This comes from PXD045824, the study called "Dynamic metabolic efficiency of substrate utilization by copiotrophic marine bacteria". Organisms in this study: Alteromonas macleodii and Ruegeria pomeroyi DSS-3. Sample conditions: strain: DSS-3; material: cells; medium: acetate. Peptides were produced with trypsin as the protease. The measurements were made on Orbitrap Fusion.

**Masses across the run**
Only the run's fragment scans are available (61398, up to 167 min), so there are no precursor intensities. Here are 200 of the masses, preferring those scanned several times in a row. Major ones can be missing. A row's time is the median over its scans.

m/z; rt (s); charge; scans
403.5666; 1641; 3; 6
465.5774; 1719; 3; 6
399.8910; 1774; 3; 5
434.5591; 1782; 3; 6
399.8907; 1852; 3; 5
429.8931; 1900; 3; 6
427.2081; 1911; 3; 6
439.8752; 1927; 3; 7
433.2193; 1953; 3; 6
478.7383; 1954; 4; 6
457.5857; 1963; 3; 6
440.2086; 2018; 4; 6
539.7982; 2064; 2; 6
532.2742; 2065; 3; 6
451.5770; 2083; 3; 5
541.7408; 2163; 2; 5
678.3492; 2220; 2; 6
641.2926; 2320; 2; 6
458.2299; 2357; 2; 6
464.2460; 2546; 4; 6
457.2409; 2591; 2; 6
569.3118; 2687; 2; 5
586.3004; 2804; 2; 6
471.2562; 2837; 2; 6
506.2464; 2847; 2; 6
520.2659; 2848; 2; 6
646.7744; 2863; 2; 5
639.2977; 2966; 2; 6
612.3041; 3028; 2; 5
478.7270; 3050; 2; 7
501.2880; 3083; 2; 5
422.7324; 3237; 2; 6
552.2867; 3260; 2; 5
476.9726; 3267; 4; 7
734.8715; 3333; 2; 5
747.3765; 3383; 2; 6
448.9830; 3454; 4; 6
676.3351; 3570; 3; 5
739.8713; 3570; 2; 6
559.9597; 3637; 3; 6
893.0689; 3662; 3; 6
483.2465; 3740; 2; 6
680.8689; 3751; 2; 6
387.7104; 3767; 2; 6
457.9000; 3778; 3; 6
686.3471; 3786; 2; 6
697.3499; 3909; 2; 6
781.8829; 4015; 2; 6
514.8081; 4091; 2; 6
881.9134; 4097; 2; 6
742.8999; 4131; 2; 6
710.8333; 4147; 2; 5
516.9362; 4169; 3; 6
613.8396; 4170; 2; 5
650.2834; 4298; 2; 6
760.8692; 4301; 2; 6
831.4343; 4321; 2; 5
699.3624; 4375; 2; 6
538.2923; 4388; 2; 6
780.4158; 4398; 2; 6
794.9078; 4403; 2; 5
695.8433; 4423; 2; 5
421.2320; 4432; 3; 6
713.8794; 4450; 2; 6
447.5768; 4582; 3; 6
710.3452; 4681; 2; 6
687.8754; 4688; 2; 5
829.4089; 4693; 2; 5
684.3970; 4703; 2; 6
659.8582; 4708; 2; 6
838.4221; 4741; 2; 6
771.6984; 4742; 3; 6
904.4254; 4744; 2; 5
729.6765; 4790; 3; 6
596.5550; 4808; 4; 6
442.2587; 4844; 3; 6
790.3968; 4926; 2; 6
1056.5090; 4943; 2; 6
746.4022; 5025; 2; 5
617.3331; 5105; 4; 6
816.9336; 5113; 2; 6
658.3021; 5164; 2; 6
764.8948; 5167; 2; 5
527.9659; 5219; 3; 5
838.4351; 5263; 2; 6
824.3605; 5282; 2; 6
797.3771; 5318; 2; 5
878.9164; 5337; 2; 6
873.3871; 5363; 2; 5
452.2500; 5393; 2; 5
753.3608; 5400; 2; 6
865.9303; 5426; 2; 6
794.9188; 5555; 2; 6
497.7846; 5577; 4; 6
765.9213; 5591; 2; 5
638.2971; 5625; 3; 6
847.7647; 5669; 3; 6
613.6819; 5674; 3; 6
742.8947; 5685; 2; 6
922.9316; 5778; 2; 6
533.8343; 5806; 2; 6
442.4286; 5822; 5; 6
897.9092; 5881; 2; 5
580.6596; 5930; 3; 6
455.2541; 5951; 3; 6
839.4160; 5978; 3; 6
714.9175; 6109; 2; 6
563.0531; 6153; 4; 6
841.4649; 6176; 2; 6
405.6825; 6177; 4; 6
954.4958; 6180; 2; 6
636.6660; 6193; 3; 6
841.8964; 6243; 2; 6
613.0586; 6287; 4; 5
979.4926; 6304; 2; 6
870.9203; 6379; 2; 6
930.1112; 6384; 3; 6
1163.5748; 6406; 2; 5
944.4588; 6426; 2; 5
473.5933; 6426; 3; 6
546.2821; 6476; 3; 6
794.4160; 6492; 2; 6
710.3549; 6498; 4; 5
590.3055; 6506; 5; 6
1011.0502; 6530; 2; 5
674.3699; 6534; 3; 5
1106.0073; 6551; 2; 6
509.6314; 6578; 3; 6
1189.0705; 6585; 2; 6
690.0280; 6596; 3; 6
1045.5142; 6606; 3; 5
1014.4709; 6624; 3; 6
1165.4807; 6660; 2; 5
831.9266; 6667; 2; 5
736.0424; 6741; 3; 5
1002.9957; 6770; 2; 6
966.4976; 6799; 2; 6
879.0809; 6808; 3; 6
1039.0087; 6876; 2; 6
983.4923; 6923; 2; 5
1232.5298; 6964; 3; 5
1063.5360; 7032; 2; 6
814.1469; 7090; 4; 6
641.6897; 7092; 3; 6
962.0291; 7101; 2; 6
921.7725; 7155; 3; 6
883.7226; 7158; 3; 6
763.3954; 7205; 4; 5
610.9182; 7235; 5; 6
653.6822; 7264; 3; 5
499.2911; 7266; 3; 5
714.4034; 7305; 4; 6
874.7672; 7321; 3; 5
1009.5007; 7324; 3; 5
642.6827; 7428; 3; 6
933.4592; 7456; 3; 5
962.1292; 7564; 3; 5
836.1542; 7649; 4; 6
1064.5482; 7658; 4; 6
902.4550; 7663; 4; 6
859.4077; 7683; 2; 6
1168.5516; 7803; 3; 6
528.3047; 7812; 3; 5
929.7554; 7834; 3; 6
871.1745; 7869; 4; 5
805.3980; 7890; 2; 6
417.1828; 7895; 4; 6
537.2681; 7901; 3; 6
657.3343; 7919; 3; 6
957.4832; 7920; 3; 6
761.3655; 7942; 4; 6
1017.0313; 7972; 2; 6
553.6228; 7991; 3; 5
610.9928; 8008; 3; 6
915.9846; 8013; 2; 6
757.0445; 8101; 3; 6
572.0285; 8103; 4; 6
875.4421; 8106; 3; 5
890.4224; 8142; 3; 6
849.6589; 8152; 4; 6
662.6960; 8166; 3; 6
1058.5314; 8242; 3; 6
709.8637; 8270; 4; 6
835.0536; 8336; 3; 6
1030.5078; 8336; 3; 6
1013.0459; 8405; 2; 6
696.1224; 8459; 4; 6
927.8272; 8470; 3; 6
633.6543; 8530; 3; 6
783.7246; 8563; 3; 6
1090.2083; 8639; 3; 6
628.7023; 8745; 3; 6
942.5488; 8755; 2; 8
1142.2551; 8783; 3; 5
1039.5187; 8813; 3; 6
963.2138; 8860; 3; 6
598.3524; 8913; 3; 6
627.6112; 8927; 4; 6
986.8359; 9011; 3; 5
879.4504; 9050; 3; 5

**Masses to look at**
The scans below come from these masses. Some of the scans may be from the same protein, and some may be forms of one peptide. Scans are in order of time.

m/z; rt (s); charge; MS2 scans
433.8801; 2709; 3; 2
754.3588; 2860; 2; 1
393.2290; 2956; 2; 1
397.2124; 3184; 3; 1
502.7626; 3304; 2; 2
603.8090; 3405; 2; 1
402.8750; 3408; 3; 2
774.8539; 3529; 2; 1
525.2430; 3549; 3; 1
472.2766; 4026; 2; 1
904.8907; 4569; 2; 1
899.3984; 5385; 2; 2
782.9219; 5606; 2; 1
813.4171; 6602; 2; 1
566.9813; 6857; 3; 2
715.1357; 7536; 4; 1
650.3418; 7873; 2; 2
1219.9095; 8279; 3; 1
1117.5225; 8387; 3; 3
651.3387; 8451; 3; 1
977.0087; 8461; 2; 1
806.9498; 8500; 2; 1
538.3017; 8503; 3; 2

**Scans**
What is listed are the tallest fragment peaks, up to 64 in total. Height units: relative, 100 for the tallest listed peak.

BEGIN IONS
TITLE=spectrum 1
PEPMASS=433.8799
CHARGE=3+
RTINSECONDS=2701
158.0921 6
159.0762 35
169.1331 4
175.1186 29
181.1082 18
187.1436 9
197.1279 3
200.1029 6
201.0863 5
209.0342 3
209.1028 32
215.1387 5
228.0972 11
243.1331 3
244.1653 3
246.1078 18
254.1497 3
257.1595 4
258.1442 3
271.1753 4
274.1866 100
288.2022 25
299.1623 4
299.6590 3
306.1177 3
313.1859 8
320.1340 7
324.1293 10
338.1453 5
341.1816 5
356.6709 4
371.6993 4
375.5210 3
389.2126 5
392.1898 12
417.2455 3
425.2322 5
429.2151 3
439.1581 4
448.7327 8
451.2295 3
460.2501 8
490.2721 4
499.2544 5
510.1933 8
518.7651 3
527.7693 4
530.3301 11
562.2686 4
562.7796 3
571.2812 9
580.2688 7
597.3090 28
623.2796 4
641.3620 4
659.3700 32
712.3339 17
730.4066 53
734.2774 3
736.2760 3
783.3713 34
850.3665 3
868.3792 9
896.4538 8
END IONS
Annotation: 158.0921 -> y1-NH3; 159.0762 -> b2; 175.1186 -> y1; 181.1082 -> internal HA-CO; 187.1436 -> internal TI-CO; 197.1279 -> internal TI-H2O; 209.1028 -> internal HA; 215.1387 -> internal TI; 228.0972 -> b3-H2O; 246.1078 -> b3; 257.1595 -> y2-NH3; 274.1866 -> y2; 324.1293 -> internal ADH; 356.6709 -> y6 2+; 389.2126 -> y3; 392.1898 -> y7 2+; 439.1581 -> internal DHAD; 448.7327 -> y8 2+; 460.2501 -> y4; 499.2544 -> y9 2+; 518.7651 -> y10-H2O 2+; 527.7693 -> y10 2+; 571.2812 -> y11 2+; 597.3090 -> y5; 712.3339 -> y6; 783.3713 -> y7; 896.4538 -> y8
Top candidate: SASGTIADHADVR - near certain, 99%
Source protein: 3-methylmercaptopropionyl-CoA dehydrogenase (SPO0298, Q5LX82)

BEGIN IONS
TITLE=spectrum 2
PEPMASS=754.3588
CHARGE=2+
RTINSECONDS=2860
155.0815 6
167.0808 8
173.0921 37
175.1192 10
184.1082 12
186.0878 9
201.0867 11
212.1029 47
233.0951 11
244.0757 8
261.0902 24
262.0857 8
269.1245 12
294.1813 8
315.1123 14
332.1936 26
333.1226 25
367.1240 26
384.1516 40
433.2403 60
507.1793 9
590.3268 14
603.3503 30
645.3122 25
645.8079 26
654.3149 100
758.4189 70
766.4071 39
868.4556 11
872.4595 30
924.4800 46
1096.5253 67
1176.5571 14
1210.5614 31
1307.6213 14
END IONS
Annotation: 173.0921 -> a2; 184.1082 -> internal PN-CO; 186.0878 -> internal GQ; 201.0867 -> b2; 212.1029 -> internal PN; 269.1245 -> internal PNG; 332.1936 -> y3; 384.1516 -> internal PNGD; 433.2403 -> y4; 603.3503 -> y6; 645.3122 -> y13-H2O 2+; 645.8079 -> y13-NH3 2+; 654.3149 -> y13 2+; 766.4071 -> y7; 924.4800 -> y9; 1096.5253 -> y11; 1210.5614 -> y12; 1307.6213 -> y13
Top candidate: AEPNGDGTYAVTGQK - very likely, 90%
Source protein: 3-methylmercaptopropionyl-CoA dehydrogenase (SPO0298, Q5LX82)

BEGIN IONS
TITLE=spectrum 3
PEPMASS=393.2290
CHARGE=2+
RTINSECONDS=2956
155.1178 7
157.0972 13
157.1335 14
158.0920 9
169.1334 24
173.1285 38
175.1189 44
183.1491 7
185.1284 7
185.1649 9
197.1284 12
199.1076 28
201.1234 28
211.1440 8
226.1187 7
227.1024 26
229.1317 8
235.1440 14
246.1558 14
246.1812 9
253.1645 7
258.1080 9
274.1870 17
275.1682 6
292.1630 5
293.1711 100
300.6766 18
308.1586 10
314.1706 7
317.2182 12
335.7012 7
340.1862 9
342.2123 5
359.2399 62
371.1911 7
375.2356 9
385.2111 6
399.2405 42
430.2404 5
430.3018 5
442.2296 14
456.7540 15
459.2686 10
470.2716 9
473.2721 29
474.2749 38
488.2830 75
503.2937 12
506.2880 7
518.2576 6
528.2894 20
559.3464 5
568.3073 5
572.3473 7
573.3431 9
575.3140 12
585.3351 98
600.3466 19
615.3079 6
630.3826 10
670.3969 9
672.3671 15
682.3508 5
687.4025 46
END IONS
Annotation: 157.1335 -> internal LA-CO; 158.0920 -> y1-NH3; 173.1285 -> a2; 175.1189 -> y1; 185.1284 -> internal LA; 199.1076 -> internal PE-CO; 201.1234 -> b2; 227.1024 -> internal PE; 229.1317 -> y2-NH3; 246.1558 -> y2; 293.1711 -> y5 2+; 314.1706 -> internal ELA; 340.1862 -> internal PEL; 342.2123 -> y3-NH3; 359.2399 -> y3; 470.2716 -> y4-H2O; 488.2830 -> y4; 568.3073 -> y5-NH3; 585.3351 -> y5; 672.3671 -> y6
Top candidate: LSPELAR - near certain, 98%
Source protein: DNA mismatch repair protein MutS (mutS, Q5LWH0)

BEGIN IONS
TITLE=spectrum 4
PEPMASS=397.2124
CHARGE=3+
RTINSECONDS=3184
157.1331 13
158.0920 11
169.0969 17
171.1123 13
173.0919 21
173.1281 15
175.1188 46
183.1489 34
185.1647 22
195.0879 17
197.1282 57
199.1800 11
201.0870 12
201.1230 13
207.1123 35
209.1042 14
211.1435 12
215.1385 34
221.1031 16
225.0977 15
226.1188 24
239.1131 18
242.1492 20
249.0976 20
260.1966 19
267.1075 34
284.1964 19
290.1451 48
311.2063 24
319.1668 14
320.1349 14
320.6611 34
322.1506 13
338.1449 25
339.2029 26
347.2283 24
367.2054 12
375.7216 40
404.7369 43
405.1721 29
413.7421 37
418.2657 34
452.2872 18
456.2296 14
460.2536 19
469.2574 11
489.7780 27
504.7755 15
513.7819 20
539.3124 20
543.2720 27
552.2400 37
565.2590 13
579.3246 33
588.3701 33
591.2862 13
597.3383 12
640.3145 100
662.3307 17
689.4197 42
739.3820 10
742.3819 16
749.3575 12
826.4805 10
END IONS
Annotation: 201.1230 -> y4-NH3 2+; 207.1123 -> a2; 242.1492 -> internal GIA; 260.1966 -> y2; 320.1349 -> internal AEH-H2O; 338.1449 -> internal AEH; 347.2283 -> y3; 404.7369 -> y8-H2O 2+; 413.7421 -> y8 2+; 418.2657 -> y4; 469.2574 -> y9-H2O 2+; 504.7755 -> y10-H2O 2+; 513.7819 -> y10 2+; 588.3701 -> y6; 689.4197 -> y7; 826.4805 -> y8
Top candidate: YAEHTGIASLK - near certain, 99%
Source protein: DNA mismatch repair protein MutS (mutS, Q5LWH0)

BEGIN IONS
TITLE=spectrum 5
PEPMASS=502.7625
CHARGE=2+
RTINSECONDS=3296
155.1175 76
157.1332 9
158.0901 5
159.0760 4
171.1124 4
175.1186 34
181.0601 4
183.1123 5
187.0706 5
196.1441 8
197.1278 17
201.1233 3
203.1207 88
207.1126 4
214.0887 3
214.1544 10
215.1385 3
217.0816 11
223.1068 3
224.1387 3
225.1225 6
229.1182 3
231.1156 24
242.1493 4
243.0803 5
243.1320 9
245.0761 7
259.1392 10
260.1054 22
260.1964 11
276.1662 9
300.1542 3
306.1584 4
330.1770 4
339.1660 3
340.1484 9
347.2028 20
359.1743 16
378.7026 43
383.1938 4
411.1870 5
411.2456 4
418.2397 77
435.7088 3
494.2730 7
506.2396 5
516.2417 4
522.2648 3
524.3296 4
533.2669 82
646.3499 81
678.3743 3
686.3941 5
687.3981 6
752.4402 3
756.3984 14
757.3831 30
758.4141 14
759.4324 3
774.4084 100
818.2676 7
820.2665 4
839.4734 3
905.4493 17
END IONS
Annotation: 158.0901 -> y1-NH3; 159.0760 -> internal DA-CO; 175.1186 -> y1; 187.0706 -> internal DA; 201.1233 -> internal ID-CO; 203.1207 -> a2; 214.1544 -> internal QI-CO; 229.1182 -> internal ID; 231.1156 -> b2; 242.1493 -> internal QI; 259.1392 -> y2-NH3; 260.1054 -> internal MQ; 276.1662 -> y2; 300.1542 -> internal IDA; 330.1770 -> y3-NH3; 347.2028 -> y3; 359.1743 -> b3; 378.7026 -> y7-H2O 2+; 418.2397 -> y4; 516.2417 -> y5-NH3; 533.2669 -> y5; 646.3499 -> y6; 756.3984 -> y7-H2O; 757.3831 -> y7-NH3; 774.4084 -> y7; 905.4493 -> y8
Top candidate: VMQIDAATR - near certain, 99%
Source protein: DNA mismatch repair protein MutS (mutS, Q5LWH0)

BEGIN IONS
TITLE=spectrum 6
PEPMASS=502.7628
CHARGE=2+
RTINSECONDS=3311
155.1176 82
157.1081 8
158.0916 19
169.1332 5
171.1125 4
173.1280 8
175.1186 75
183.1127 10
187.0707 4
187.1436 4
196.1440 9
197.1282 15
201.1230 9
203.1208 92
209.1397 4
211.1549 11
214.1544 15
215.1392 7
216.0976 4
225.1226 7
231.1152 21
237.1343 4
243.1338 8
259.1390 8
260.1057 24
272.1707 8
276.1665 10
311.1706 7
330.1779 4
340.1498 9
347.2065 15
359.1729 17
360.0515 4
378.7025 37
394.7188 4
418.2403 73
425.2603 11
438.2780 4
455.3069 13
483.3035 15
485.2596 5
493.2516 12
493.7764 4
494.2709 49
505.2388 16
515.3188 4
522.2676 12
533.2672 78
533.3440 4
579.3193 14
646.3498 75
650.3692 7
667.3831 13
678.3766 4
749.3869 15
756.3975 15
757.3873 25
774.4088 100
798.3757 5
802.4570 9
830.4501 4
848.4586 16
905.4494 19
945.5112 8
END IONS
Same precursor as scan 5 and at about the same time. Recurring here: that scan's y1, y2, y3, y4, y5, y6, y7 and y8.
Annotation: 157.1081 -> y1-H2O; 158.0916 -> y1-NH3; 175.1186 -> y1; 187.0707 -> internal DA; 203.1208 -> a2; 231.1152 -> b2; 259.1390 -> y2-NH3; 260.1057 -> internal MQ; 276.1665 -> y2; 330.1779 -> y3-NH3; 347.2065 -> y3; 359.1729 -> b3; 378.7025 -> y7-H2O 2+; 418.2403 -> y4; 533.2672 -> y5; 646.3498 -> y6; 756.3975 -> y7-H2O; 757.3873 -> y7-NH3; 774.4088 -> y7; 905.4494 -> y8
Top candidate: VMQIDAATR - near certain, 99%
Source protein: DNA mismatch repair protein MutS (mutS, Q5LWH0)
Probable second peptide in the scan: RVNIPSYR [z=2] - 483.3035 -> b4; 522.2676 -> y4; 667.3831 -> b6; 830.4501 -> b7; 848.4586 -> y7

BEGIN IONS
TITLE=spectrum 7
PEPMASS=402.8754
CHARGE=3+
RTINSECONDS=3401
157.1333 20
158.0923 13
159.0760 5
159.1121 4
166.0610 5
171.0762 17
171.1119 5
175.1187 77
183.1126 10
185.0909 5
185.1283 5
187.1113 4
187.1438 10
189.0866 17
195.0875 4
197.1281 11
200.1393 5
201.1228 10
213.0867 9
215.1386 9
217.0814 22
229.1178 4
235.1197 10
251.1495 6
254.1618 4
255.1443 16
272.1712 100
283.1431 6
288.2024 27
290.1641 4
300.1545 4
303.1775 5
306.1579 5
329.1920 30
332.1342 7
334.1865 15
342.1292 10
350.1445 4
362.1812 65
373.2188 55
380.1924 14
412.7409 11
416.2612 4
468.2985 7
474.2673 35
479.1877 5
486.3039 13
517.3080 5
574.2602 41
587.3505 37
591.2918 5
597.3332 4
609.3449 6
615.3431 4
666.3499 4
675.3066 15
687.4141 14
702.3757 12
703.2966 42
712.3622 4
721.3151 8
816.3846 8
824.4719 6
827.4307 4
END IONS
Annotation: 158.0923 -> y1-NH3; 175.1187 -> y1; 185.0909 -> internal PD-CO; 187.1113 -> y3 2+; 213.0867 -> internal PD; 215.1386 -> a2; 235.1197 -> internal HP; 251.1495 -> internal IH; 254.1618 -> y2-H2O; 255.1443 -> y2-NH3; 272.1712 -> y2; 342.1292 -> internal PDE; 350.1445 -> internal HPD; 362.1812 -> b3-H2O; 373.2188 -> y3; 380.1924 -> b3; 479.1877 -> internal HPDE; 486.3039 -> y4; 574.2602 -> b5-H2O; 597.3332 -> y5-H2O; 615.3431 -> y5; 703.2966 -> b6-H2O; 712.3622 -> y6-H2O; 721.3151 -> b6; 816.3846 -> b7-H2O; 827.4307 -> y7
Top candidate: EIHPDELTPR - near certain, 99%
Source protein: DNA mismatch repair protein MutS (mutS, Q5LWH0)

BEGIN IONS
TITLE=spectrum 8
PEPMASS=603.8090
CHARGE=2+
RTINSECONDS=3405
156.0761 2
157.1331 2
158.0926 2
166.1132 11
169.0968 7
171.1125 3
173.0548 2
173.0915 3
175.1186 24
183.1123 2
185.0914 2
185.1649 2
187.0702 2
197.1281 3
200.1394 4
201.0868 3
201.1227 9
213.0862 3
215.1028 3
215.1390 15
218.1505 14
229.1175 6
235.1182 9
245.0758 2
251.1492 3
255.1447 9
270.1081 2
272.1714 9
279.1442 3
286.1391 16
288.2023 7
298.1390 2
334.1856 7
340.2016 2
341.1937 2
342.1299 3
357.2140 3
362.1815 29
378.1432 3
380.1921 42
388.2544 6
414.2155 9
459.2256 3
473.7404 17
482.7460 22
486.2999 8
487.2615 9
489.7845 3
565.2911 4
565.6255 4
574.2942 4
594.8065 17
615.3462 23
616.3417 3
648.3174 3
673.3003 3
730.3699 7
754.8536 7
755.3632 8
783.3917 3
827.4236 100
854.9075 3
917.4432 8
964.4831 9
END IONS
The same neutral mass as scan 7, in a different charge state and at about the same time. Shared peaks include scan 7's b3, y1, y2, y4, y5 and y7.
Annotation: 158.0926 -> y1-NH3; 175.1186 -> y1; 185.0914 -> internal PD-CO; 213.0862 -> internal PD; 215.1390 -> a2; 235.1182 -> internal HP; 245.0758 -> internal DE; 251.1492 -> internal IH; 255.1447 -> y2-NH3; 272.1714 -> y2; 342.1299 -> internal PDE; 362.1815 -> b3-H2O; 380.1921 -> b3; 414.2155 -> y7 2+; 459.2256 -> b8-H2O 2+; 473.7404 -> y8-H2O 2+; 482.7460 -> y8 2+; 486.2999 -> y4; 594.8065 -> precursor-H2O 2+; 615.3462 -> y5; 730.3699 -> y6; 827.4236 -> y7; 917.4432 -> b8-H2O; 964.4831 -> y8
Top candidate: EIHPDELTPR - near certain, 99%
Source protein: DNA mismatch repair protein MutS (mutS, Q5LWH0)

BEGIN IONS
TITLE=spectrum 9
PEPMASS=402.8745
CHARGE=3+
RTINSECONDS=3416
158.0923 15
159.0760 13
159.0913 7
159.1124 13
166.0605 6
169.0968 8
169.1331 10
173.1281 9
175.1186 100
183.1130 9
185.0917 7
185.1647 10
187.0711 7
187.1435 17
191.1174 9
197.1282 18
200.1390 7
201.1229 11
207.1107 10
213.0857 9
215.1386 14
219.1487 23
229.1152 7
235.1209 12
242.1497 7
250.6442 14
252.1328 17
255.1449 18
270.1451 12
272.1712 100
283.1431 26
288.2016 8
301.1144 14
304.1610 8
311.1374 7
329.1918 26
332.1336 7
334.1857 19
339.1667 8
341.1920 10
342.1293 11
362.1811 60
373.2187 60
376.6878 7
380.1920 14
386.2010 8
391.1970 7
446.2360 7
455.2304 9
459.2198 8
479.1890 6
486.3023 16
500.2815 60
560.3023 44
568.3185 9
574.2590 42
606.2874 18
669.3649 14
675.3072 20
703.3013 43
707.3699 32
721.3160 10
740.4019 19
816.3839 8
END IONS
Same neutral mass as scan 8, in a different charge state and at about the same time. The peaks in common include that scan's b3, y1, y2 and y4.
Annotation: 158.0923 -> y1-NH3; 175.1186 -> y1; 185.0917 -> internal PD-CO; 213.0857 -> internal PD; 215.1386 -> a2; 255.1449 -> y2-NH3; 272.1712 -> y2; 342.1293 -> internal PDE; 362.1811 -> b3-H2O; 373.2187 -> y3; 380.1920 -> b3; 459.2198 -> b8-H2O 2+; 479.1890 -> internal HPDE; 486.3023 -> y4; 574.2590 -> b5-H2O; 703.3013 -> b6-H2O; 721.3160 -> b6; 816.3839 -> b7-H2O
Top candidate: EIHPDELTPR - near certain, 99%
Source protein: DNA mismatch repair protein MutS (mutS, Q5LWH0)

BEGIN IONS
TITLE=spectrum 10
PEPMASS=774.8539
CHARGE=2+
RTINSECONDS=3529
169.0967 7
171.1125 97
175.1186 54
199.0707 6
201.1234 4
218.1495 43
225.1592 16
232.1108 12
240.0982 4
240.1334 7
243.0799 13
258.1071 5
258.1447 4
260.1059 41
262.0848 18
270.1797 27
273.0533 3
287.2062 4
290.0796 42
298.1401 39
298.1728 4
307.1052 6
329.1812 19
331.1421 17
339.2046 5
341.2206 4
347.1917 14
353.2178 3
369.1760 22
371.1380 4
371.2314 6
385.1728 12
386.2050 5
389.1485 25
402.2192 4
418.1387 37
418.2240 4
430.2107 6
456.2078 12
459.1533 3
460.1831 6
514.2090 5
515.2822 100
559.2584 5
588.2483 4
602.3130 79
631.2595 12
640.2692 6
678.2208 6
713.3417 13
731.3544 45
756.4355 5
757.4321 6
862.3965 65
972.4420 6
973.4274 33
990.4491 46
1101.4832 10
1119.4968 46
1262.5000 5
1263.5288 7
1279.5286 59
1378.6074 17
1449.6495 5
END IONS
Annotation: 169.0967 -> internal PA; 171.1125 -> b2; 201.1234 -> y2-NH3; 218.1495 -> y2; 232.1108 -> internal VC[+57.0215]-CO; 240.0982 -> internal EQ-H2O; 258.1071 -> internal EQ; 260.1059 -> internal VC[+57.0215]; 262.0848 -> internal C[+57.0215]E-CO; 270.1797 -> b3; 290.0796 -> internal C[+57.0215]E; 298.1401 -> internal PAE; 329.1812 -> y3-H2O; 331.1421 -> internal AVC[+57.0215]; 347.1917 -> y3; 369.1760 -> internal PAEA; 371.1380 -> internal VC[+57.0215]E-H2O; 385.1728 -> internal ESPA; 389.1485 -> internal VC[+57.0215]E; 402.2192 -> a4; 418.1387 -> internal C[+57.0215]EQ; 418.2240 -> y4; 430.2107 -> b4; 460.1831 -> internal AVC[+57.0215]E; 515.2822 -> y5; 559.2584 -> b5; 602.3130 -> y6; 631.2595 -> y11-H2O 2+; 640.2692 -> y11 2+; 713.3417 -> y7-H2O; 731.3544 -> y7; 862.3965 -> y8; 972.4420 -> y9-H2O; 973.4274 -> y9-NH3; 990.4491 -> y9; 1101.4832 -> y10-H2O; 1119.4968 -> y10; 1262.5000 -> y11-NH3; 1279.5286 -> y11; 1378.6074 -> y12
Top candidate: VAVC[+57.0215]EQMESPAEAK - near certain, 99%
Source protein: DNA mismatch repair protein MutS (mutS, Q5LWH0)

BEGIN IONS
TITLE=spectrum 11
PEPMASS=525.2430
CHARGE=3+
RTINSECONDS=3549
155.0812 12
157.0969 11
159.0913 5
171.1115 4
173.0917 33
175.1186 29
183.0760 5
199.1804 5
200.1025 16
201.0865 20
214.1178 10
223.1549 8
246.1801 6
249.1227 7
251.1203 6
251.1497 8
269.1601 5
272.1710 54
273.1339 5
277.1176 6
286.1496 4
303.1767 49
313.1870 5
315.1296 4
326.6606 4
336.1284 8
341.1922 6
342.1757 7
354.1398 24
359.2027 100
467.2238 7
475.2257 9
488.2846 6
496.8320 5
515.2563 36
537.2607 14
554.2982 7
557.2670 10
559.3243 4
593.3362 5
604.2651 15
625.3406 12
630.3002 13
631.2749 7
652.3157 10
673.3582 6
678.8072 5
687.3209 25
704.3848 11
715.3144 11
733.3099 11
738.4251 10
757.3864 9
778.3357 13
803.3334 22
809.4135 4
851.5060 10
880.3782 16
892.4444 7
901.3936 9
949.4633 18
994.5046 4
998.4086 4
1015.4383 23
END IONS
Annotation: 159.0913 -> immonium W; 173.0917 -> a2; 175.1186 -> y1; 183.0760 -> b2-H2O; 201.0865 -> b2; 315.1296 -> b3; 341.1922 -> y3-H2O; 342.1757 -> y3-NH3; 359.2027 -> y3; 537.2607 -> y9 2+; 630.3002 -> y10 2+; 678.8072 -> y11-NH3 2+; 687.3209 -> y11 2+; 757.3864 -> y7
Top candidate: AENWC[+57.0215]RPSVDPSR - near certain, 99%
Source protein: DNA mismatch repair protein MutS (mutS, Q5LWH0)
Probable second peptide in the scan: SEHILGTALHPDQR [z=3] - 303.1767 -> y2; 354.1398 -> b3; 467.2238 -> b4; 515.2563 -> y4; 652.3157 -> y5; 809.4135 -> b8; 994.5046 -> y9

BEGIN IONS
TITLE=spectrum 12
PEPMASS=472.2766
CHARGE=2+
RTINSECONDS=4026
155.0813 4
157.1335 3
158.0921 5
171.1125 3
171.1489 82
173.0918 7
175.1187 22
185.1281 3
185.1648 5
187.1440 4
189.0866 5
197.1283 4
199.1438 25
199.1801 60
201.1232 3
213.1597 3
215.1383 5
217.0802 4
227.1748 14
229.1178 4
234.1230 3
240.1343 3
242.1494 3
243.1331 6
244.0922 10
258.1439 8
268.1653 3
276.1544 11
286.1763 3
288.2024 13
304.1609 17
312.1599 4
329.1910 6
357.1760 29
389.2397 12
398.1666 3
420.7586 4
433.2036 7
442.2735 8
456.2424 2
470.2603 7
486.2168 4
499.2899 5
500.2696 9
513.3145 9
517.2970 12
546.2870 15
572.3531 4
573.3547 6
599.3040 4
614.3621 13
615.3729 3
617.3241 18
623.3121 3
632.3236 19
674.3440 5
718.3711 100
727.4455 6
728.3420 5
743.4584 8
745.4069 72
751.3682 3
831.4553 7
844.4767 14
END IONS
Annotation: 171.1489 -> a2; 199.1438 -> b2; 258.1439 -> y2-H2O; 276.1544 -> y2; 357.1760 -> internal LDQ; 389.2397 -> y3; 456.2424 -> internal VLDQ; 470.2603 -> internal LDQL; 486.2168 -> internal DQLE; 499.2899 -> y4-H2O; 500.2696 -> y4-NH3; 517.2970 -> y4; 632.3236 -> y5; 745.4069 -> y6; 844.4767 -> y7
Top candidate: VVLDQLEK - near certain, 99%
Source protein: DNA mismatch repair protein MutS (mutS, Q5LWH0)
Probable second peptide in the scan: LITALEER [z=2] - 175.1187 -> y1; 227.1748 -> b2; 304.1609 -> y2; 433.2036 -> y3; 546.2870 -> y4; 617.3241 -> y5; 718.3711 -> y6; 831.4553 -> y7

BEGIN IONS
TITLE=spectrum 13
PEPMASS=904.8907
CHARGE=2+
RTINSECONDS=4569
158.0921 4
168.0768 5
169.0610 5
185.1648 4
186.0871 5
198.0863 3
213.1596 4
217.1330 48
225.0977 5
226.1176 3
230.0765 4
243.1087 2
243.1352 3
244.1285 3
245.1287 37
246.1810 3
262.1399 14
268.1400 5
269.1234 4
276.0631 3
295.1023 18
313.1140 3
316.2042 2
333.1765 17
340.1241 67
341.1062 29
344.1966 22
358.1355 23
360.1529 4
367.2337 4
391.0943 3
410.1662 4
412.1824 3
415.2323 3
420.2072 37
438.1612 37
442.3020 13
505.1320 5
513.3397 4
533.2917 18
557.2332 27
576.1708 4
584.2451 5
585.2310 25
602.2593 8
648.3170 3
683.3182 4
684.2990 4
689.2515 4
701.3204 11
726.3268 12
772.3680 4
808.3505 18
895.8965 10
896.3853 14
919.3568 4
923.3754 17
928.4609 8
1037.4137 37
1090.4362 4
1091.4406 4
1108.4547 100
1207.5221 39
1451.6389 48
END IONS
Annotation: 158.0921 -> a2; 168.0768 -> b2-H2O; 169.0610 -> b2-NH3; 186.0871 -> b2; 217.1330 -> internal PF-CO; 225.0977 -> b3-H2O; 230.0765 -> internal ND; 243.1087 -> b3; 244.1285 -> y2-H2O; 245.1287 -> internal PF; 262.1399 -> y2; 276.0631 -> internal DC[+57.0215]; 333.1765 -> y3; 340.1241 -> b4-H2O; 341.1062 -> b4-NH3; 344.1966 -> internal PFV; 358.1355 -> b4; 360.1529 -> internal DPF; 391.0943 -> internal DC[+57.0215]D; 415.2323 -> internal PFVA; 420.2072 -> y4; 438.1612 -> b5-NH3; 505.1320 -> internal NDC[+57.0215]D; 533.2917 -> y5; 584.2451 -> b6-H2O; 585.2310 -> b6-NH3; 602.2593 -> b6; 648.3170 -> y6; 683.3182 -> b7-H2O; 684.2990 -> b7-NH3; 701.3204 -> b7; 726.3268 -> y13 2+; 772.3680 -> b8; 808.3505 -> y7; 896.3853 -> precursor-NH3 2+; 923.3754 -> y8; 1037.4137 -> y9; 1090.4362 -> y10-H2O; 1091.4406 -> y10-NH3; 1108.4547 -> y10; 1207.5221 -> y11; 1451.6389 -> y13
Top candidate: QGGDPFVANDC[+57.0215]DLSADK - near certain, 99%
Source protein: DNA mismatch repair protein MutS (mutS, Q5LWH0)

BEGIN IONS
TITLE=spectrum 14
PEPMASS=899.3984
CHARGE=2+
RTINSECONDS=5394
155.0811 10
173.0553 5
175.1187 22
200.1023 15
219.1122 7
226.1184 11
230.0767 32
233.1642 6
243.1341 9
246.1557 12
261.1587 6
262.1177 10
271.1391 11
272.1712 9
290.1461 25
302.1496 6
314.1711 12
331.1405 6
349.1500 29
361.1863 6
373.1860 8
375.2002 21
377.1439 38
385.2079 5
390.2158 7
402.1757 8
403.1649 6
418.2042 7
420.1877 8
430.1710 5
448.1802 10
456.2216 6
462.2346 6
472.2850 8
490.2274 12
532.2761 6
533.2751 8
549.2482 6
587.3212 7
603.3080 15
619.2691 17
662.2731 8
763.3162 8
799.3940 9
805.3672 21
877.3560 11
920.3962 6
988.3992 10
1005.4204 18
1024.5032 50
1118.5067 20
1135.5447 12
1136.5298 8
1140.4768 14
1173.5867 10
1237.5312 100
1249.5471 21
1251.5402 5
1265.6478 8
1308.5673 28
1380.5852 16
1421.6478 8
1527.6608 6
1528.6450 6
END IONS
Annotation: 155.0811 -> internal PG; 173.0553 -> b2; 175.1187 -> y1; 226.1184 -> internal APG; 230.0767 -> b3; 233.1642 -> internal FI-CO; 246.1557 -> y2; 261.1587 -> internal FI; 262.1177 -> internal GGF; 349.1500 -> a4; 375.2002 -> y3; 377.1439 -> b4; 462.2346 -> a5; 490.2274 -> b5; 603.3080 -> y5; 619.2691 -> y11 2+; 805.3672 -> y7; 920.3962 -> y8; 1140.4768 -> y10; 1237.5312 -> y11; 1308.5673 -> b13; 1421.6478 -> y13
Top candidate: DGGFIAPGYDSDLDEAR - near certain, 99%
Source protein: DNA mismatch repair protein MutS (mutS, Q5LWH0)

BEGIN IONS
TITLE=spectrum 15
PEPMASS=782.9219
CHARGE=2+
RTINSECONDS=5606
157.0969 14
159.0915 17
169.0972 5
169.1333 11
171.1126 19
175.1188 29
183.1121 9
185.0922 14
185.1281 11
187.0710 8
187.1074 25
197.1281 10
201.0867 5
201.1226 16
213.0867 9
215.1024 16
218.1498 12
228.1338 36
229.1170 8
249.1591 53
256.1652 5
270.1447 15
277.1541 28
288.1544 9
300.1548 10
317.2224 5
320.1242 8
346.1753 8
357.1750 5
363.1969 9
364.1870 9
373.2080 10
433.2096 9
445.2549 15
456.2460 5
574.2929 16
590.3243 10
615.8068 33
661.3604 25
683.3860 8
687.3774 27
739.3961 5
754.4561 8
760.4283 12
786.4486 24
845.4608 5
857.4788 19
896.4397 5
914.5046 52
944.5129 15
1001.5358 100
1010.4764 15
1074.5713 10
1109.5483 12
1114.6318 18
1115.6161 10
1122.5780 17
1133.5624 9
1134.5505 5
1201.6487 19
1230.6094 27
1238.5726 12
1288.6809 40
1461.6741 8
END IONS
Annotation: 171.1126 -> internal AV; 175.1188 -> y1; 183.1121 -> internal SL-H2O; 201.1226 -> internal SL; 228.1338 -> internal GAV; 249.1591 -> a2; 270.1447 -> internal SSL-H2O; 277.1541 -> b2; 288.1544 -> internal SSL; 346.1753 -> b3-H2O; 364.1870 -> b3; 433.2096 -> b4-H2O; 445.2549 -> y4; 574.2929 -> y5; 687.3774 -> y6; 786.4486 -> y7; 857.4788 -> y8; 914.5046 -> y9; 1001.5358 -> y10; 1114.6318 -> y11; 1201.6487 -> y12; 1288.6809 -> y13
Top candidate: LYSSLSGAVLEQAAR - near certain, 99%
Source protein: DNA mismatch repair protein MutS (mutS, Q5LWH0)
Probable second peptide in the scan: GEMNSALAITEPGGGSDVANLSTR [z=3] - 187.0710 -> b2; 363.1969 -> y3; 590.3243 -> y5; 661.3604 -> y6; 760.4283 -> y7; 1230.6094 -> y13

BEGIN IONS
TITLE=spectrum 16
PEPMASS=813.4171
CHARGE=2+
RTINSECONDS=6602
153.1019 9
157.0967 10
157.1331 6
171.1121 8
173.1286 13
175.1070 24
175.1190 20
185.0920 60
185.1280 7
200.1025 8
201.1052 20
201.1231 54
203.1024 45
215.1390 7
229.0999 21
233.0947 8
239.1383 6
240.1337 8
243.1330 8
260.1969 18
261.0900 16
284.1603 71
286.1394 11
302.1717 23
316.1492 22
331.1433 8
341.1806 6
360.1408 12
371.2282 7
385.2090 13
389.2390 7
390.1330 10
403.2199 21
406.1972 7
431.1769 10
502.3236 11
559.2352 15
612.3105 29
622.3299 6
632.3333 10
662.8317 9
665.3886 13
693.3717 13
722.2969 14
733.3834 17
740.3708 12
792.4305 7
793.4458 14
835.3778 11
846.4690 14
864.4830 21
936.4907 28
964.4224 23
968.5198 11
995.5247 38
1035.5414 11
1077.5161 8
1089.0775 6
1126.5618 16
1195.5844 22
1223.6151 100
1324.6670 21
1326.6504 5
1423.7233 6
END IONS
Annotation: 173.1286 -> internal TV-CO; 175.1070 -> a2; 185.0920 -> b2-H2O; 200.1025 -> internal AQ; 201.1052 -> internal PM-CO; 201.1231 -> internal TV; 203.1024 -> b2; 215.1390 -> internal LE-CO; 229.0999 -> internal PM; 243.1330 -> internal LE; 260.1969 -> y2; 284.1603 -> b3-H2O; 302.1717 -> b3; 331.1433 -> internal MAQ; 360.1408 -> internal PMM; 371.2282 -> y3-H2O; 385.2090 -> b4-H2O; 389.2390 -> y3; 403.2199 -> b4; 406.1972 -> internal YLE; 431.1769 -> internal PMMA; 502.3236 -> y4; 559.2352 -> internal PMMAQ; 612.3105 -> y10 2+; 662.8317 -> y11 2+; 665.3886 -> y5; 722.2969 -> internal PMMAQY; 793.4458 -> y6; 846.4690 -> y7-H2O; 864.4830 -> y7; 995.5247 -> y8; 1126.5618 -> y9; 1223.6151 -> y10; 1324.6670 -> y11; 1423.7233 -> y12
Top candidate: TTVTPMMAQYLEIK - near certain, 99%
Source protein: DNA mismatch repair protein MutS (mutS, Q5LWH0)

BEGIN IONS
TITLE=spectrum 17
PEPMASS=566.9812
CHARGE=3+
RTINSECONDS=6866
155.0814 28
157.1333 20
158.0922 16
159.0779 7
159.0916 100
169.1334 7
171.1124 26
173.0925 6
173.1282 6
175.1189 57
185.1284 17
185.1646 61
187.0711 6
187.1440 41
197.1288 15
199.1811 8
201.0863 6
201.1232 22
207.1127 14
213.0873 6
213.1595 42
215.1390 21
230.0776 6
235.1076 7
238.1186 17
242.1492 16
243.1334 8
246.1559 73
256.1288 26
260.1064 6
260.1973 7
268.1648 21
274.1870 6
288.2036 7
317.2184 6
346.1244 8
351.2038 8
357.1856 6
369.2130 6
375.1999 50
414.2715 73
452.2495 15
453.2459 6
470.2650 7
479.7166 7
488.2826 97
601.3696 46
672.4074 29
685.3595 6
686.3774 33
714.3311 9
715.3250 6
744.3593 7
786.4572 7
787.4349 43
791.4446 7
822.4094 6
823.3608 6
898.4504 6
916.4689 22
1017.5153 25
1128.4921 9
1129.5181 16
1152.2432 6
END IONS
Annotation: 155.0814 -> internal PG; 157.1333 -> internal AL-CO; 158.0922 -> y1-NH3; 159.0779 -> internal GT; 173.0925 -> internal EA-CO; 173.1282 -> internal VT-CO; 175.1189 -> y1; 185.1284 -> internal AL; 185.1646 -> a2; 187.0711 -> internal DA; 187.1440 -> internal TL-CO; 197.1288 -> internal TL-H2O; 201.0863 -> internal EA; 201.1232 -> internal VT; 213.1595 -> b2; 215.1390 -> internal TL; 238.1186 -> internal TPG-H2O; 243.1334 -> internal LE; 246.1559 -> y2; 256.1288 -> internal TPG; 346.1244 -> internal TED; 357.1856 -> y3-H2O; 369.2130 -> internal PGTL; 375.1999 -> y3; 470.2650 -> y4-H2O; 488.2826 -> y4; 601.3696 -> y5; 672.4074 -> y6; 787.4349 -> y7; 898.4504 -> y8-H2O; 916.4689 -> y8; 1017.5153 -> y9
Top candidate: LVTPGTLTEDALLEAR - near certain, 99%
Source protein: DNA mismatch repair protein MutS (mutS, Q5LWH0)

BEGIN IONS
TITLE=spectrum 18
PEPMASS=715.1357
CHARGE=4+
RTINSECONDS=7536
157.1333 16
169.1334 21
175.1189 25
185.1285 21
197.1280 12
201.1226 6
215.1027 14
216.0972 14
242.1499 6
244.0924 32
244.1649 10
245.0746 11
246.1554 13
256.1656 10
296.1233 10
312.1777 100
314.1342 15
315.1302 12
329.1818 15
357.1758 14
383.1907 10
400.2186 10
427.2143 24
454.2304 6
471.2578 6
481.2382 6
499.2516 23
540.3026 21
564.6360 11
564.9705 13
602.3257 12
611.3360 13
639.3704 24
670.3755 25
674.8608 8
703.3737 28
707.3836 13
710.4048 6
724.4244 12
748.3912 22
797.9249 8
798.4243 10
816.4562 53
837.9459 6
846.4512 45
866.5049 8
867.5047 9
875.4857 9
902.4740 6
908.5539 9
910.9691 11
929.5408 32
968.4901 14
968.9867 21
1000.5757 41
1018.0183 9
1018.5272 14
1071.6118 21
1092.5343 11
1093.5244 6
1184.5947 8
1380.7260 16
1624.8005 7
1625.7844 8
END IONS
Annotation: 157.1333 -> a2; 175.1189 -> y1; 185.1285 -> b2; 296.1233 -> internal PSE-H2O; 312.1777 -> y2; 314.1342 -> internal PSE; 540.3026 -> internal PSELL; 564.6360 -> y14 3+; 564.9705 -> y14 3+ iso1; 611.3360 -> b6; 639.3704 -> internal PSELLV; 674.8608 -> y11 2+; 724.4244 -> b7; 748.3912 -> y12 2+; 797.9249 -> y13 2+; 798.4243 -> y13 2+ iso1; 837.9459 -> y14-NH3 2+; 846.4512 -> y14 2+; 910.9691 -> y15 2+; 968.4901 -> y16 2+; 968.9867 -> y16 2+ iso1; 1018.0183 -> y17 2+; 1018.5272 -> y17 2+ iso1
Top candidate: LAPSELLVVDEPVFQQLRPLADDHR - near certain, 99%
Source protein: DNA mismatch repair protein MutS (mutS, Q5LWH0)

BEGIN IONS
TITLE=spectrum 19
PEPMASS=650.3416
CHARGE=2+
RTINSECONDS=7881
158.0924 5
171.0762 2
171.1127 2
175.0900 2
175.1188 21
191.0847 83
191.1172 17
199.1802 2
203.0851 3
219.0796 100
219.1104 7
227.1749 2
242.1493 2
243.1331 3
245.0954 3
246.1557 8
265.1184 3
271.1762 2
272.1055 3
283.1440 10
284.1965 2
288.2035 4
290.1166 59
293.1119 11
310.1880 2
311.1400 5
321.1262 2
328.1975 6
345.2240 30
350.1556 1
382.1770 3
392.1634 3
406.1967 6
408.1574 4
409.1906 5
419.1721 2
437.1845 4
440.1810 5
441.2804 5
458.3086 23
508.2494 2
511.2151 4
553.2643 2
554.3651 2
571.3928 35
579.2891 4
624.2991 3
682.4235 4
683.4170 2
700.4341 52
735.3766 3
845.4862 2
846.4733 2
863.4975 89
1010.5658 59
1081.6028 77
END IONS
Annotation: 158.0924 -> y1-NH3; 171.1127 -> internal LG; 175.0900 -> internal MA-CO; 175.1188 -> y1; 191.0847 -> a2; 191.1172 -> internal AF-CO; 199.1802 -> internal LL-CO; 203.0851 -> internal MA; 219.0796 -> b2; 219.1104 -> internal AF; 227.1749 -> internal LL; 243.1331 -> internal EL; 265.1184 -> internal YE-CO; 271.1762 -> y2-NH3; 272.1055 -> b3-H2O; 283.1440 -> internal FY-CO; 284.1965 -> internal LLG; 288.2035 -> y2; 290.1166 -> b3; 293.1119 -> internal YE; 311.1400 -> internal FY; 328.1975 -> y3-NH3; 345.2240 -> y3; 350.1556 -> internal MAF; 382.1770 -> internal AFY; 406.1967 -> internal YEL; 409.1906 -> a4; 419.1721 -> b4-H2O; 437.1845 -> b4; 440.1810 -> internal FYE; 441.2804 -> y4-NH3; 458.3086 -> y4; 511.2151 -> internal AFYE; 553.2643 -> internal FYEL; 554.3651 -> y5-NH3; 571.3928 -> y5; 682.4235 -> y6-H2O; 700.4341 -> y6; 845.4862 -> y7-H2O; 846.4733 -> y7-NH3; 863.4975 -> y7; 1010.5658 -> y8; 1081.6028 -> y9
Top candidate: SMAFYELLGLR - near certain, 99%
Source protein: Lactoylglutathione lyase, putative (SPO1270, Q5LTZ0)

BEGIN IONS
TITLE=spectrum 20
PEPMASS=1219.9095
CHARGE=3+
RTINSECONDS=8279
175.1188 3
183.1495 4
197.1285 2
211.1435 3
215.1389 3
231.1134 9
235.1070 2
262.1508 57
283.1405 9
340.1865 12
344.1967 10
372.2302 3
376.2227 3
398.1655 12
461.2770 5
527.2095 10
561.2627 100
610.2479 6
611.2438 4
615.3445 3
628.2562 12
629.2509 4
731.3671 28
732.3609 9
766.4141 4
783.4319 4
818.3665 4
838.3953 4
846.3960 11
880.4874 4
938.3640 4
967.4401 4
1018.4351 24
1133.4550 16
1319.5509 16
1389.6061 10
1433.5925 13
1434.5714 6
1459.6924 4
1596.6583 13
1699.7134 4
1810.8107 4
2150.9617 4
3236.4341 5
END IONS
Annotation: 175.1188 -> y1; 183.1495 -> internal PL-CO; 197.1285 -> internal TL-H2O; 211.1435 -> internal PL; 215.1389 -> internal TL; 231.1134 -> b2-H2O; 262.1508 -> y2; 283.1405 -> internal PGQ; 340.1865 -> internal PLE; 344.1967 -> b3-H2O; 376.2227 -> internal LVY; 398.1655 -> internal PGQD; 461.2770 -> b4; 527.2095 -> internal PGQDE; 561.2627 -> y5; 628.2562 -> internal PGQDET; 731.3671 -> y7; 846.3960 -> y8; 1018.4351 -> y10; 1319.5509 -> y12; 1433.5925 -> y13; 1596.6583 -> y14
Top candidate: FTLVYLAAPGQDETPLELTYNWDGDDGLPSDSR selected as M+2 - likely, 80%; alternatively FTLVYLAAPGQ[+0.9840]DETPLELTYNWDGDDGLPSDSR selected as M+1 - long shot, 10%
Deamidation and a 13C precursor both add about 1 Da.
Source protein: Lactoylglutathione lyase, putative (SPO1270, Q5LTZ0)

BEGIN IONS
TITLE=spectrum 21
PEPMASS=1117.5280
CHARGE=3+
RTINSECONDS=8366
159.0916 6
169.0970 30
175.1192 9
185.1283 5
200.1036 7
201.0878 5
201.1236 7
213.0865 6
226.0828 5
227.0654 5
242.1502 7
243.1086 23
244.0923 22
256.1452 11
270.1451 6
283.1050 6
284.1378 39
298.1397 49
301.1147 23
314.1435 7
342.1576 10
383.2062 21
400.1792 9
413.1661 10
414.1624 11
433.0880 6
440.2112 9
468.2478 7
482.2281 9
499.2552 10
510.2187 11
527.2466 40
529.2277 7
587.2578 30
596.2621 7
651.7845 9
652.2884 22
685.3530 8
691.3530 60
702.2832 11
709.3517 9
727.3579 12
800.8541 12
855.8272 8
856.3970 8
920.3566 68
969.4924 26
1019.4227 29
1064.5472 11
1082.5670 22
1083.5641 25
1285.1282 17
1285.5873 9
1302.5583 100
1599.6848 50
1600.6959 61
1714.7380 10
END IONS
Annotation: 159.0916 -> immonium W; 169.0970 -> internal PA; 185.1283 -> internal AL; 200.1036 -> internal GAA; 201.0878 -> internal AE; 201.1236 -> internal IS; 213.0865 -> internal PD; 242.1502 -> internal LQ; 243.1086 -> internal QN; 256.1452 -> internal PW-CO; 284.1378 -> internal PW; 298.1397 -> internal PAE; 314.1435 -> internal NGAA; 342.1576 -> y2; 383.2062 -> internal PWV; 413.1661 -> internal DPAE; 414.1624 -> b4; 440.2112 -> internal PDNI; 499.2552 -> a5; 510.2187 -> y9 2+; 527.2466 -> b5; 587.2578 -> y5; 596.2621 -> b6-H2O; 651.7845 -> y11 2+; 702.2832 -> y6; 709.3517 -> b7-H2O; 727.3579 -> b7; 856.3970 -> b8; 920.3566 -> y8; 969.4924 -> b9; 1019.4227 -> y9; 1064.5472 -> b10-H2O; 1082.5670 -> b10; 1083.5641 -> b10 iso1; 1302.5583 -> y11; 1599.6848 -> y14; 1600.6959 -> y14 iso1; 1714.7380 -> y15
Top candidate: SPDNISIELLQNGAALDPAEPWVSMDSTGHW - very likely, 90%
Source protein: Lactoylglutathione lyase, putative (SPO1270, Q5LTZ0)

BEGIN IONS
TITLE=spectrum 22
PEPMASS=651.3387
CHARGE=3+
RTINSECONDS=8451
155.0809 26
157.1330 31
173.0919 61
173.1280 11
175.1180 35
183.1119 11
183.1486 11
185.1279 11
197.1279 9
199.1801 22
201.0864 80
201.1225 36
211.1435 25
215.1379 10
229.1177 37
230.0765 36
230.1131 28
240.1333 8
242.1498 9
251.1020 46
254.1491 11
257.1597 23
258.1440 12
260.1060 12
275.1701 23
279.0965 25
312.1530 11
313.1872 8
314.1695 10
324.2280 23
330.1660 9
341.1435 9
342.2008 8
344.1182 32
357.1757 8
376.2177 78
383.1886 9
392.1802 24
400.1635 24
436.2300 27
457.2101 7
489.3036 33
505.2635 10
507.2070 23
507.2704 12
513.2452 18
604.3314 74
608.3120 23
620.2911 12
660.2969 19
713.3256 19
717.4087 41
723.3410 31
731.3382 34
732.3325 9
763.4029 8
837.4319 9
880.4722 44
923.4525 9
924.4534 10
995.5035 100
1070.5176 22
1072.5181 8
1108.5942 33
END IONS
Annotation: 157.1330 -> internal AL-CO; 173.0919 -> a2; 173.1280 -> internal LS-CO; 183.1119 -> internal LS-H2O; 185.1279 -> internal AL; 197.1279 -> internal IT-H2O; 201.0864 -> b2; 201.1225 -> internal LS; 215.1379 -> internal IT; 229.1177 -> internal ID; 230.1131 -> internal TQ; 242.1498 -> internal GAL; 251.1020 -> internal DY-CO; 257.1597 -> y2-H2O; 258.1440 -> y2-NH3; 260.1060 -> internal AMG; 275.1701 -> y2; 279.0965 -> internal DY; 312.1530 -> internal ELS-H2O; 314.1695 -> b3; 330.1660 -> internal ELS; 342.2008 -> internal LID; 376.2177 -> y3; 383.1886 -> b4-H2O; 392.1802 -> internal IDY; 489.3036 -> y4; 505.2635 -> internal LIDY; 507.2070 -> internal DYLD; 604.3314 -> y5; 660.2969 -> b7; 713.3256 -> b8-H2O; 717.4087 -> y6; 731.3382 -> b8; 880.4722 -> y7; 995.5035 -> y8; 1072.5181 -> b11; 1108.5942 -> y9
Top candidate: AELSAMGALIDYLDITQK - near certain, 99%
Source protein: DNA mismatch repair protein MutS (mutS, Q5LWH0)
Probable second peptide in the scan: DNNLPLIVFSLDTAGGFR [z=3] - 175.1180 -> y1; 230.0765 -> b2; 344.1182 -> b3; 436.2300 -> y4; 608.3120 -> y6; 723.3410 -> y7; 923.4525 -> y9; 1070.5176 -> y10

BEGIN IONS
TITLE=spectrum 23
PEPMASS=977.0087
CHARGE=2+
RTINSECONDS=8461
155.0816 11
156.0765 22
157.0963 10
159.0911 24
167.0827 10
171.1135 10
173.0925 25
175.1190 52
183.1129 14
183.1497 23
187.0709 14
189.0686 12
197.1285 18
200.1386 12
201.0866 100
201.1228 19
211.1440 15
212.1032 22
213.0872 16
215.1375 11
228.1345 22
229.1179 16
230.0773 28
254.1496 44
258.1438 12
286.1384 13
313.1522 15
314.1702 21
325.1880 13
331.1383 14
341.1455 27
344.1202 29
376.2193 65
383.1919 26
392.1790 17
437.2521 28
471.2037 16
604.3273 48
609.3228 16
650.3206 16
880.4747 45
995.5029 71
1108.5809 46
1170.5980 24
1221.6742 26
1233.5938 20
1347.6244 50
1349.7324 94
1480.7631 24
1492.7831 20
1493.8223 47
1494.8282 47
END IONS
Annotation: 173.0925 -> a2; 183.1129 -> internal LS-H2O; 189.0686 -> internal MG; 197.1285 -> internal IT-H2O; 201.0866 -> b2; 201.1228 -> internal LS; 215.1375 -> internal IT; 229.1179 -> internal ID; 258.1438 -> y2-NH3; 314.1702 -> b3; 376.2193 -> y3; 383.1919 -> b4-H2O; 392.1790 -> internal IDY; 604.3273 -> y5; 880.4747 -> y7; 995.5029 -> y8; 1108.5809 -> y9; 1221.6742 -> y10; 1349.7324 -> y12; 1480.7631 -> y13
Top candidate: AELSAMGALIDYLDITQK selected as M+1 - near certain, 99%
Source protein: DNA mismatch repair protein MutS (mutS, Q5LWH0)

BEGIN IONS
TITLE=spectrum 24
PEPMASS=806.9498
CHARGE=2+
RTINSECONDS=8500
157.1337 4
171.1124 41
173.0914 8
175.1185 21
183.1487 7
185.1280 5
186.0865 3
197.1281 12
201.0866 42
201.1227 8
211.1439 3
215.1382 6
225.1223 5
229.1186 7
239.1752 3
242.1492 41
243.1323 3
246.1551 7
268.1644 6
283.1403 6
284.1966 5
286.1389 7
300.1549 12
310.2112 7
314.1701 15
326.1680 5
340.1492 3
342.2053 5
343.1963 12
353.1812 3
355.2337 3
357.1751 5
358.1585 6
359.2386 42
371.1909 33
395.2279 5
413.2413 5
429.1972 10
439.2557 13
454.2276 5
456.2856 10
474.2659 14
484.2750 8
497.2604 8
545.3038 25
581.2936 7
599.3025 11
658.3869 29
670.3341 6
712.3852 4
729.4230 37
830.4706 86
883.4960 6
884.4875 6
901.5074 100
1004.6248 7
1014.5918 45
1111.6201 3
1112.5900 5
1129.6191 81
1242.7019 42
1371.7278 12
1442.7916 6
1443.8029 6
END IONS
Annotation: 157.1337 -> internal LA-CO; 171.1124 -> b2; 173.0914 -> internal AT; 175.1185 -> y1; 185.1280 -> internal LA; 201.0866 -> internal AE; 201.1227 -> internal LD-CO; 215.1382 -> internal EL-CO; 225.1223 -> internal EL-H2O; 229.1186 -> internal LD; 242.1492 -> b3; 243.1323 -> internal EL; 246.1551 -> y2; 300.1549 -> internal DLA; 314.1701 -> internal LAE; 340.1492 -> internal ELD-H2O; 343.1963 -> a4; 353.1812 -> b4-H2O; 358.1585 -> internal ELD; 359.2386 -> y3; 371.1909 -> b4; 413.2413 -> internal LDLA; 429.1972 -> internal AELD; 474.2659 -> y4; 484.2750 -> b5; 545.3038 -> y5; 581.2936 -> b6-H2O; 599.3025 -> b6; 658.3869 -> y6; 712.3852 -> b7; 729.4230 -> y7; 830.4706 -> y8; 883.4960 -> y9-H2O; 901.5074 -> y9; 1014.5918 -> y10; 1112.5900 -> y11-NH3; 1129.6191 -> y11; 1242.7019 -> y12; 1442.7916 -> y14; 1443.8029 -> y14 iso1
Top candidate: GLAELDLATALADLAR - near certain, 99%
Source protein: DNA mismatch repair protein MutS (mutS, Q5LWH0)

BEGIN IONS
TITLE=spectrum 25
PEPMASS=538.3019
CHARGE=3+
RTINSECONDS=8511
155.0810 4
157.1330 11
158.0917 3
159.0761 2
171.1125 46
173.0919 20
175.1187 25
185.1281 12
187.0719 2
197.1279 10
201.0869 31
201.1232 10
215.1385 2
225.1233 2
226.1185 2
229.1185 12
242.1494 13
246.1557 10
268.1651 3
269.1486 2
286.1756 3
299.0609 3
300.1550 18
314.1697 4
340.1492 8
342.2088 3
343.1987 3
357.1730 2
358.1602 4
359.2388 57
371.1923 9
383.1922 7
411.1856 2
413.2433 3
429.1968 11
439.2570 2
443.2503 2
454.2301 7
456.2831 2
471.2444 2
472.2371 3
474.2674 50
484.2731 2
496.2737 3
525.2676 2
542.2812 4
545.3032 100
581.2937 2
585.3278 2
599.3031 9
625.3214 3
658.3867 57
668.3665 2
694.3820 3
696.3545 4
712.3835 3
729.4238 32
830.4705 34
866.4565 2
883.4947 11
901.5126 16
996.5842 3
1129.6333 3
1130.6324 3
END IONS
Same neutral mass as scan 24, in a different charge state and at about the same time. The peaks in common include scan 24's y2, y3, y4, y5, y6, y7, y8 and y9.
Annotation: 155.0810 -> internal AT-H2O; 157.1330 -> internal LA-CO; 158.0917 -> y1-NH3; 159.0761 -> internal AD-CO; 171.1125 -> b2; 173.0919 -> internal AT; 175.1187 -> y1; 185.1281 -> internal LA; 187.0719 -> internal AD; 201.0869 -> internal AE; 201.1232 -> internal LD-CO; 229.1185 -> internal LD; 242.1494 -> b3; 246.1557 -> y2; 268.1651 -> internal LAT-H2O; 286.1756 -> internal LAT; 300.1550 -> internal DLA; 314.1697 -> internal LAE; 340.1492 -> internal ELD-H2O; 342.2088 -> y3-NH3; 343.1987 -> a4; 358.1602 -> internal ELD; 359.2388 -> y3; 371.1923 -> b4; 429.1968 -> internal AELD; 456.2831 -> a5; 471.2444 -> internal ELDL; 474.2674 -> y4; 484.2731 -> b5; 545.3032 -> y5; 581.2937 -> b6-H2O; 599.3031 -> b6; 658.3867 -> y6; 694.3820 -> b7-H2O; 712.3835 -> b7; 729.4238 -> y7; 830.4705 -> y8; 866.4565 -> b9-H2O; 883.4947 -> y9-H2O; 901.5126 -> y9; 996.5842 -> y10-H2O
Top candidate: GLAELDLATALADLAR - near certain, 99%
Source protein: DNA mismatch repair protein MutS (mutS, Q5LWH0)

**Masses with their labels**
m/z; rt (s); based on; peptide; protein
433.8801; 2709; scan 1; SASGTIADHADVR; 3-methylmercaptopropionyl-CoA dehydrogenase (Q5LX82)
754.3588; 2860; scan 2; AEPNGDGTYAVTGQK; 3-methylmercaptopropionyl-CoA dehydrogenase (Q5LX82)
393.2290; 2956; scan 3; LSPELAR; mutS
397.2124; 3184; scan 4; YAEHTGIASLK; mutS
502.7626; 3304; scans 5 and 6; VMQIDAATR; mutS
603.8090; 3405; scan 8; EIHPDELTPR; mutS
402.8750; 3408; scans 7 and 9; EIHPDELTPR; mutS
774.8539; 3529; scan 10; VAVC[+57.0215]EQMESPAEAK; mutS
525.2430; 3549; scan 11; AENWC[+57.0215]RPSVDPSR; mutS
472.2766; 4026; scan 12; VVLDQLEK; mutS
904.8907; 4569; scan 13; QGGDPFVANDC[+57.0215]DLSADK; mutS
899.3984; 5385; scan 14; DGGFIAPGYDSDLDEAR; mutS
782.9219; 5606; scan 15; LYSSLSGAVLEQAAR; mutS
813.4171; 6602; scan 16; TTVTPMMAQYLEIK; mutS
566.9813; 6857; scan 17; LVTPGTLTEDALLEAR; mutS
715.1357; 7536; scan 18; LAPSELLVVDEPVFQQLRPLADDHR; mutS
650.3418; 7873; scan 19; SMAFYELLGLR; Lactoylglutathione lyase, putative (Q5LTZ0)
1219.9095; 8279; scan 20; FTLVYLAAPGQDETPLELTYNWDGDDGLPSDSR selected as M+2 (uncertain); Lactoylglutathione lyase, putative (Q5LTZ0)
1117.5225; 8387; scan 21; SPDNISIELLQNGAALDPAEPWVSMDSTGHW; Lactoylglutathione lyase, putative (Q5LTZ0)
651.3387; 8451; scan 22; AELSAMGALIDYLDITQK; mutS
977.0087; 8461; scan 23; AELSAMGALIDYLDITQK selected as M+1; mutS
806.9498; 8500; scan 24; GLAELDLATALADLAR; mutS
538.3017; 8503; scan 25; GLAELDLATALADLAR; mutS

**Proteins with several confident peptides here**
- Scans 1 and 2: 2 peptides of 3-methylmercaptopropionyl-CoA dehydrogenase (SPO0298, Q5LX82). These scans cover residues 179-193 and 324-336 of its 567 residues.
- Scans 3, 4, 5, 6, 7, 8, 9, 10, 11, 12, 13, 14, 15, 16, 17, 18, 22, 23, 24 and 25: 15 peptides of DNA mismatch repair protein MutS (mutS, Q5LWH0). These scans cover residues 2-15, 84-97, 112-127, 164-195, 233-250, 267-275, 426-442, 459-469, 537-551, 558-586, 605-621, 807-814 and 854-863 of its 877 residues.
- Scans 19, 20 and 21: 3 peptides of Lactoylglutathione lyase, putative (SPO1270, Q5LTZ0). These scans cover residues 18-28, 40-72 and 112-142 of its 142 residues.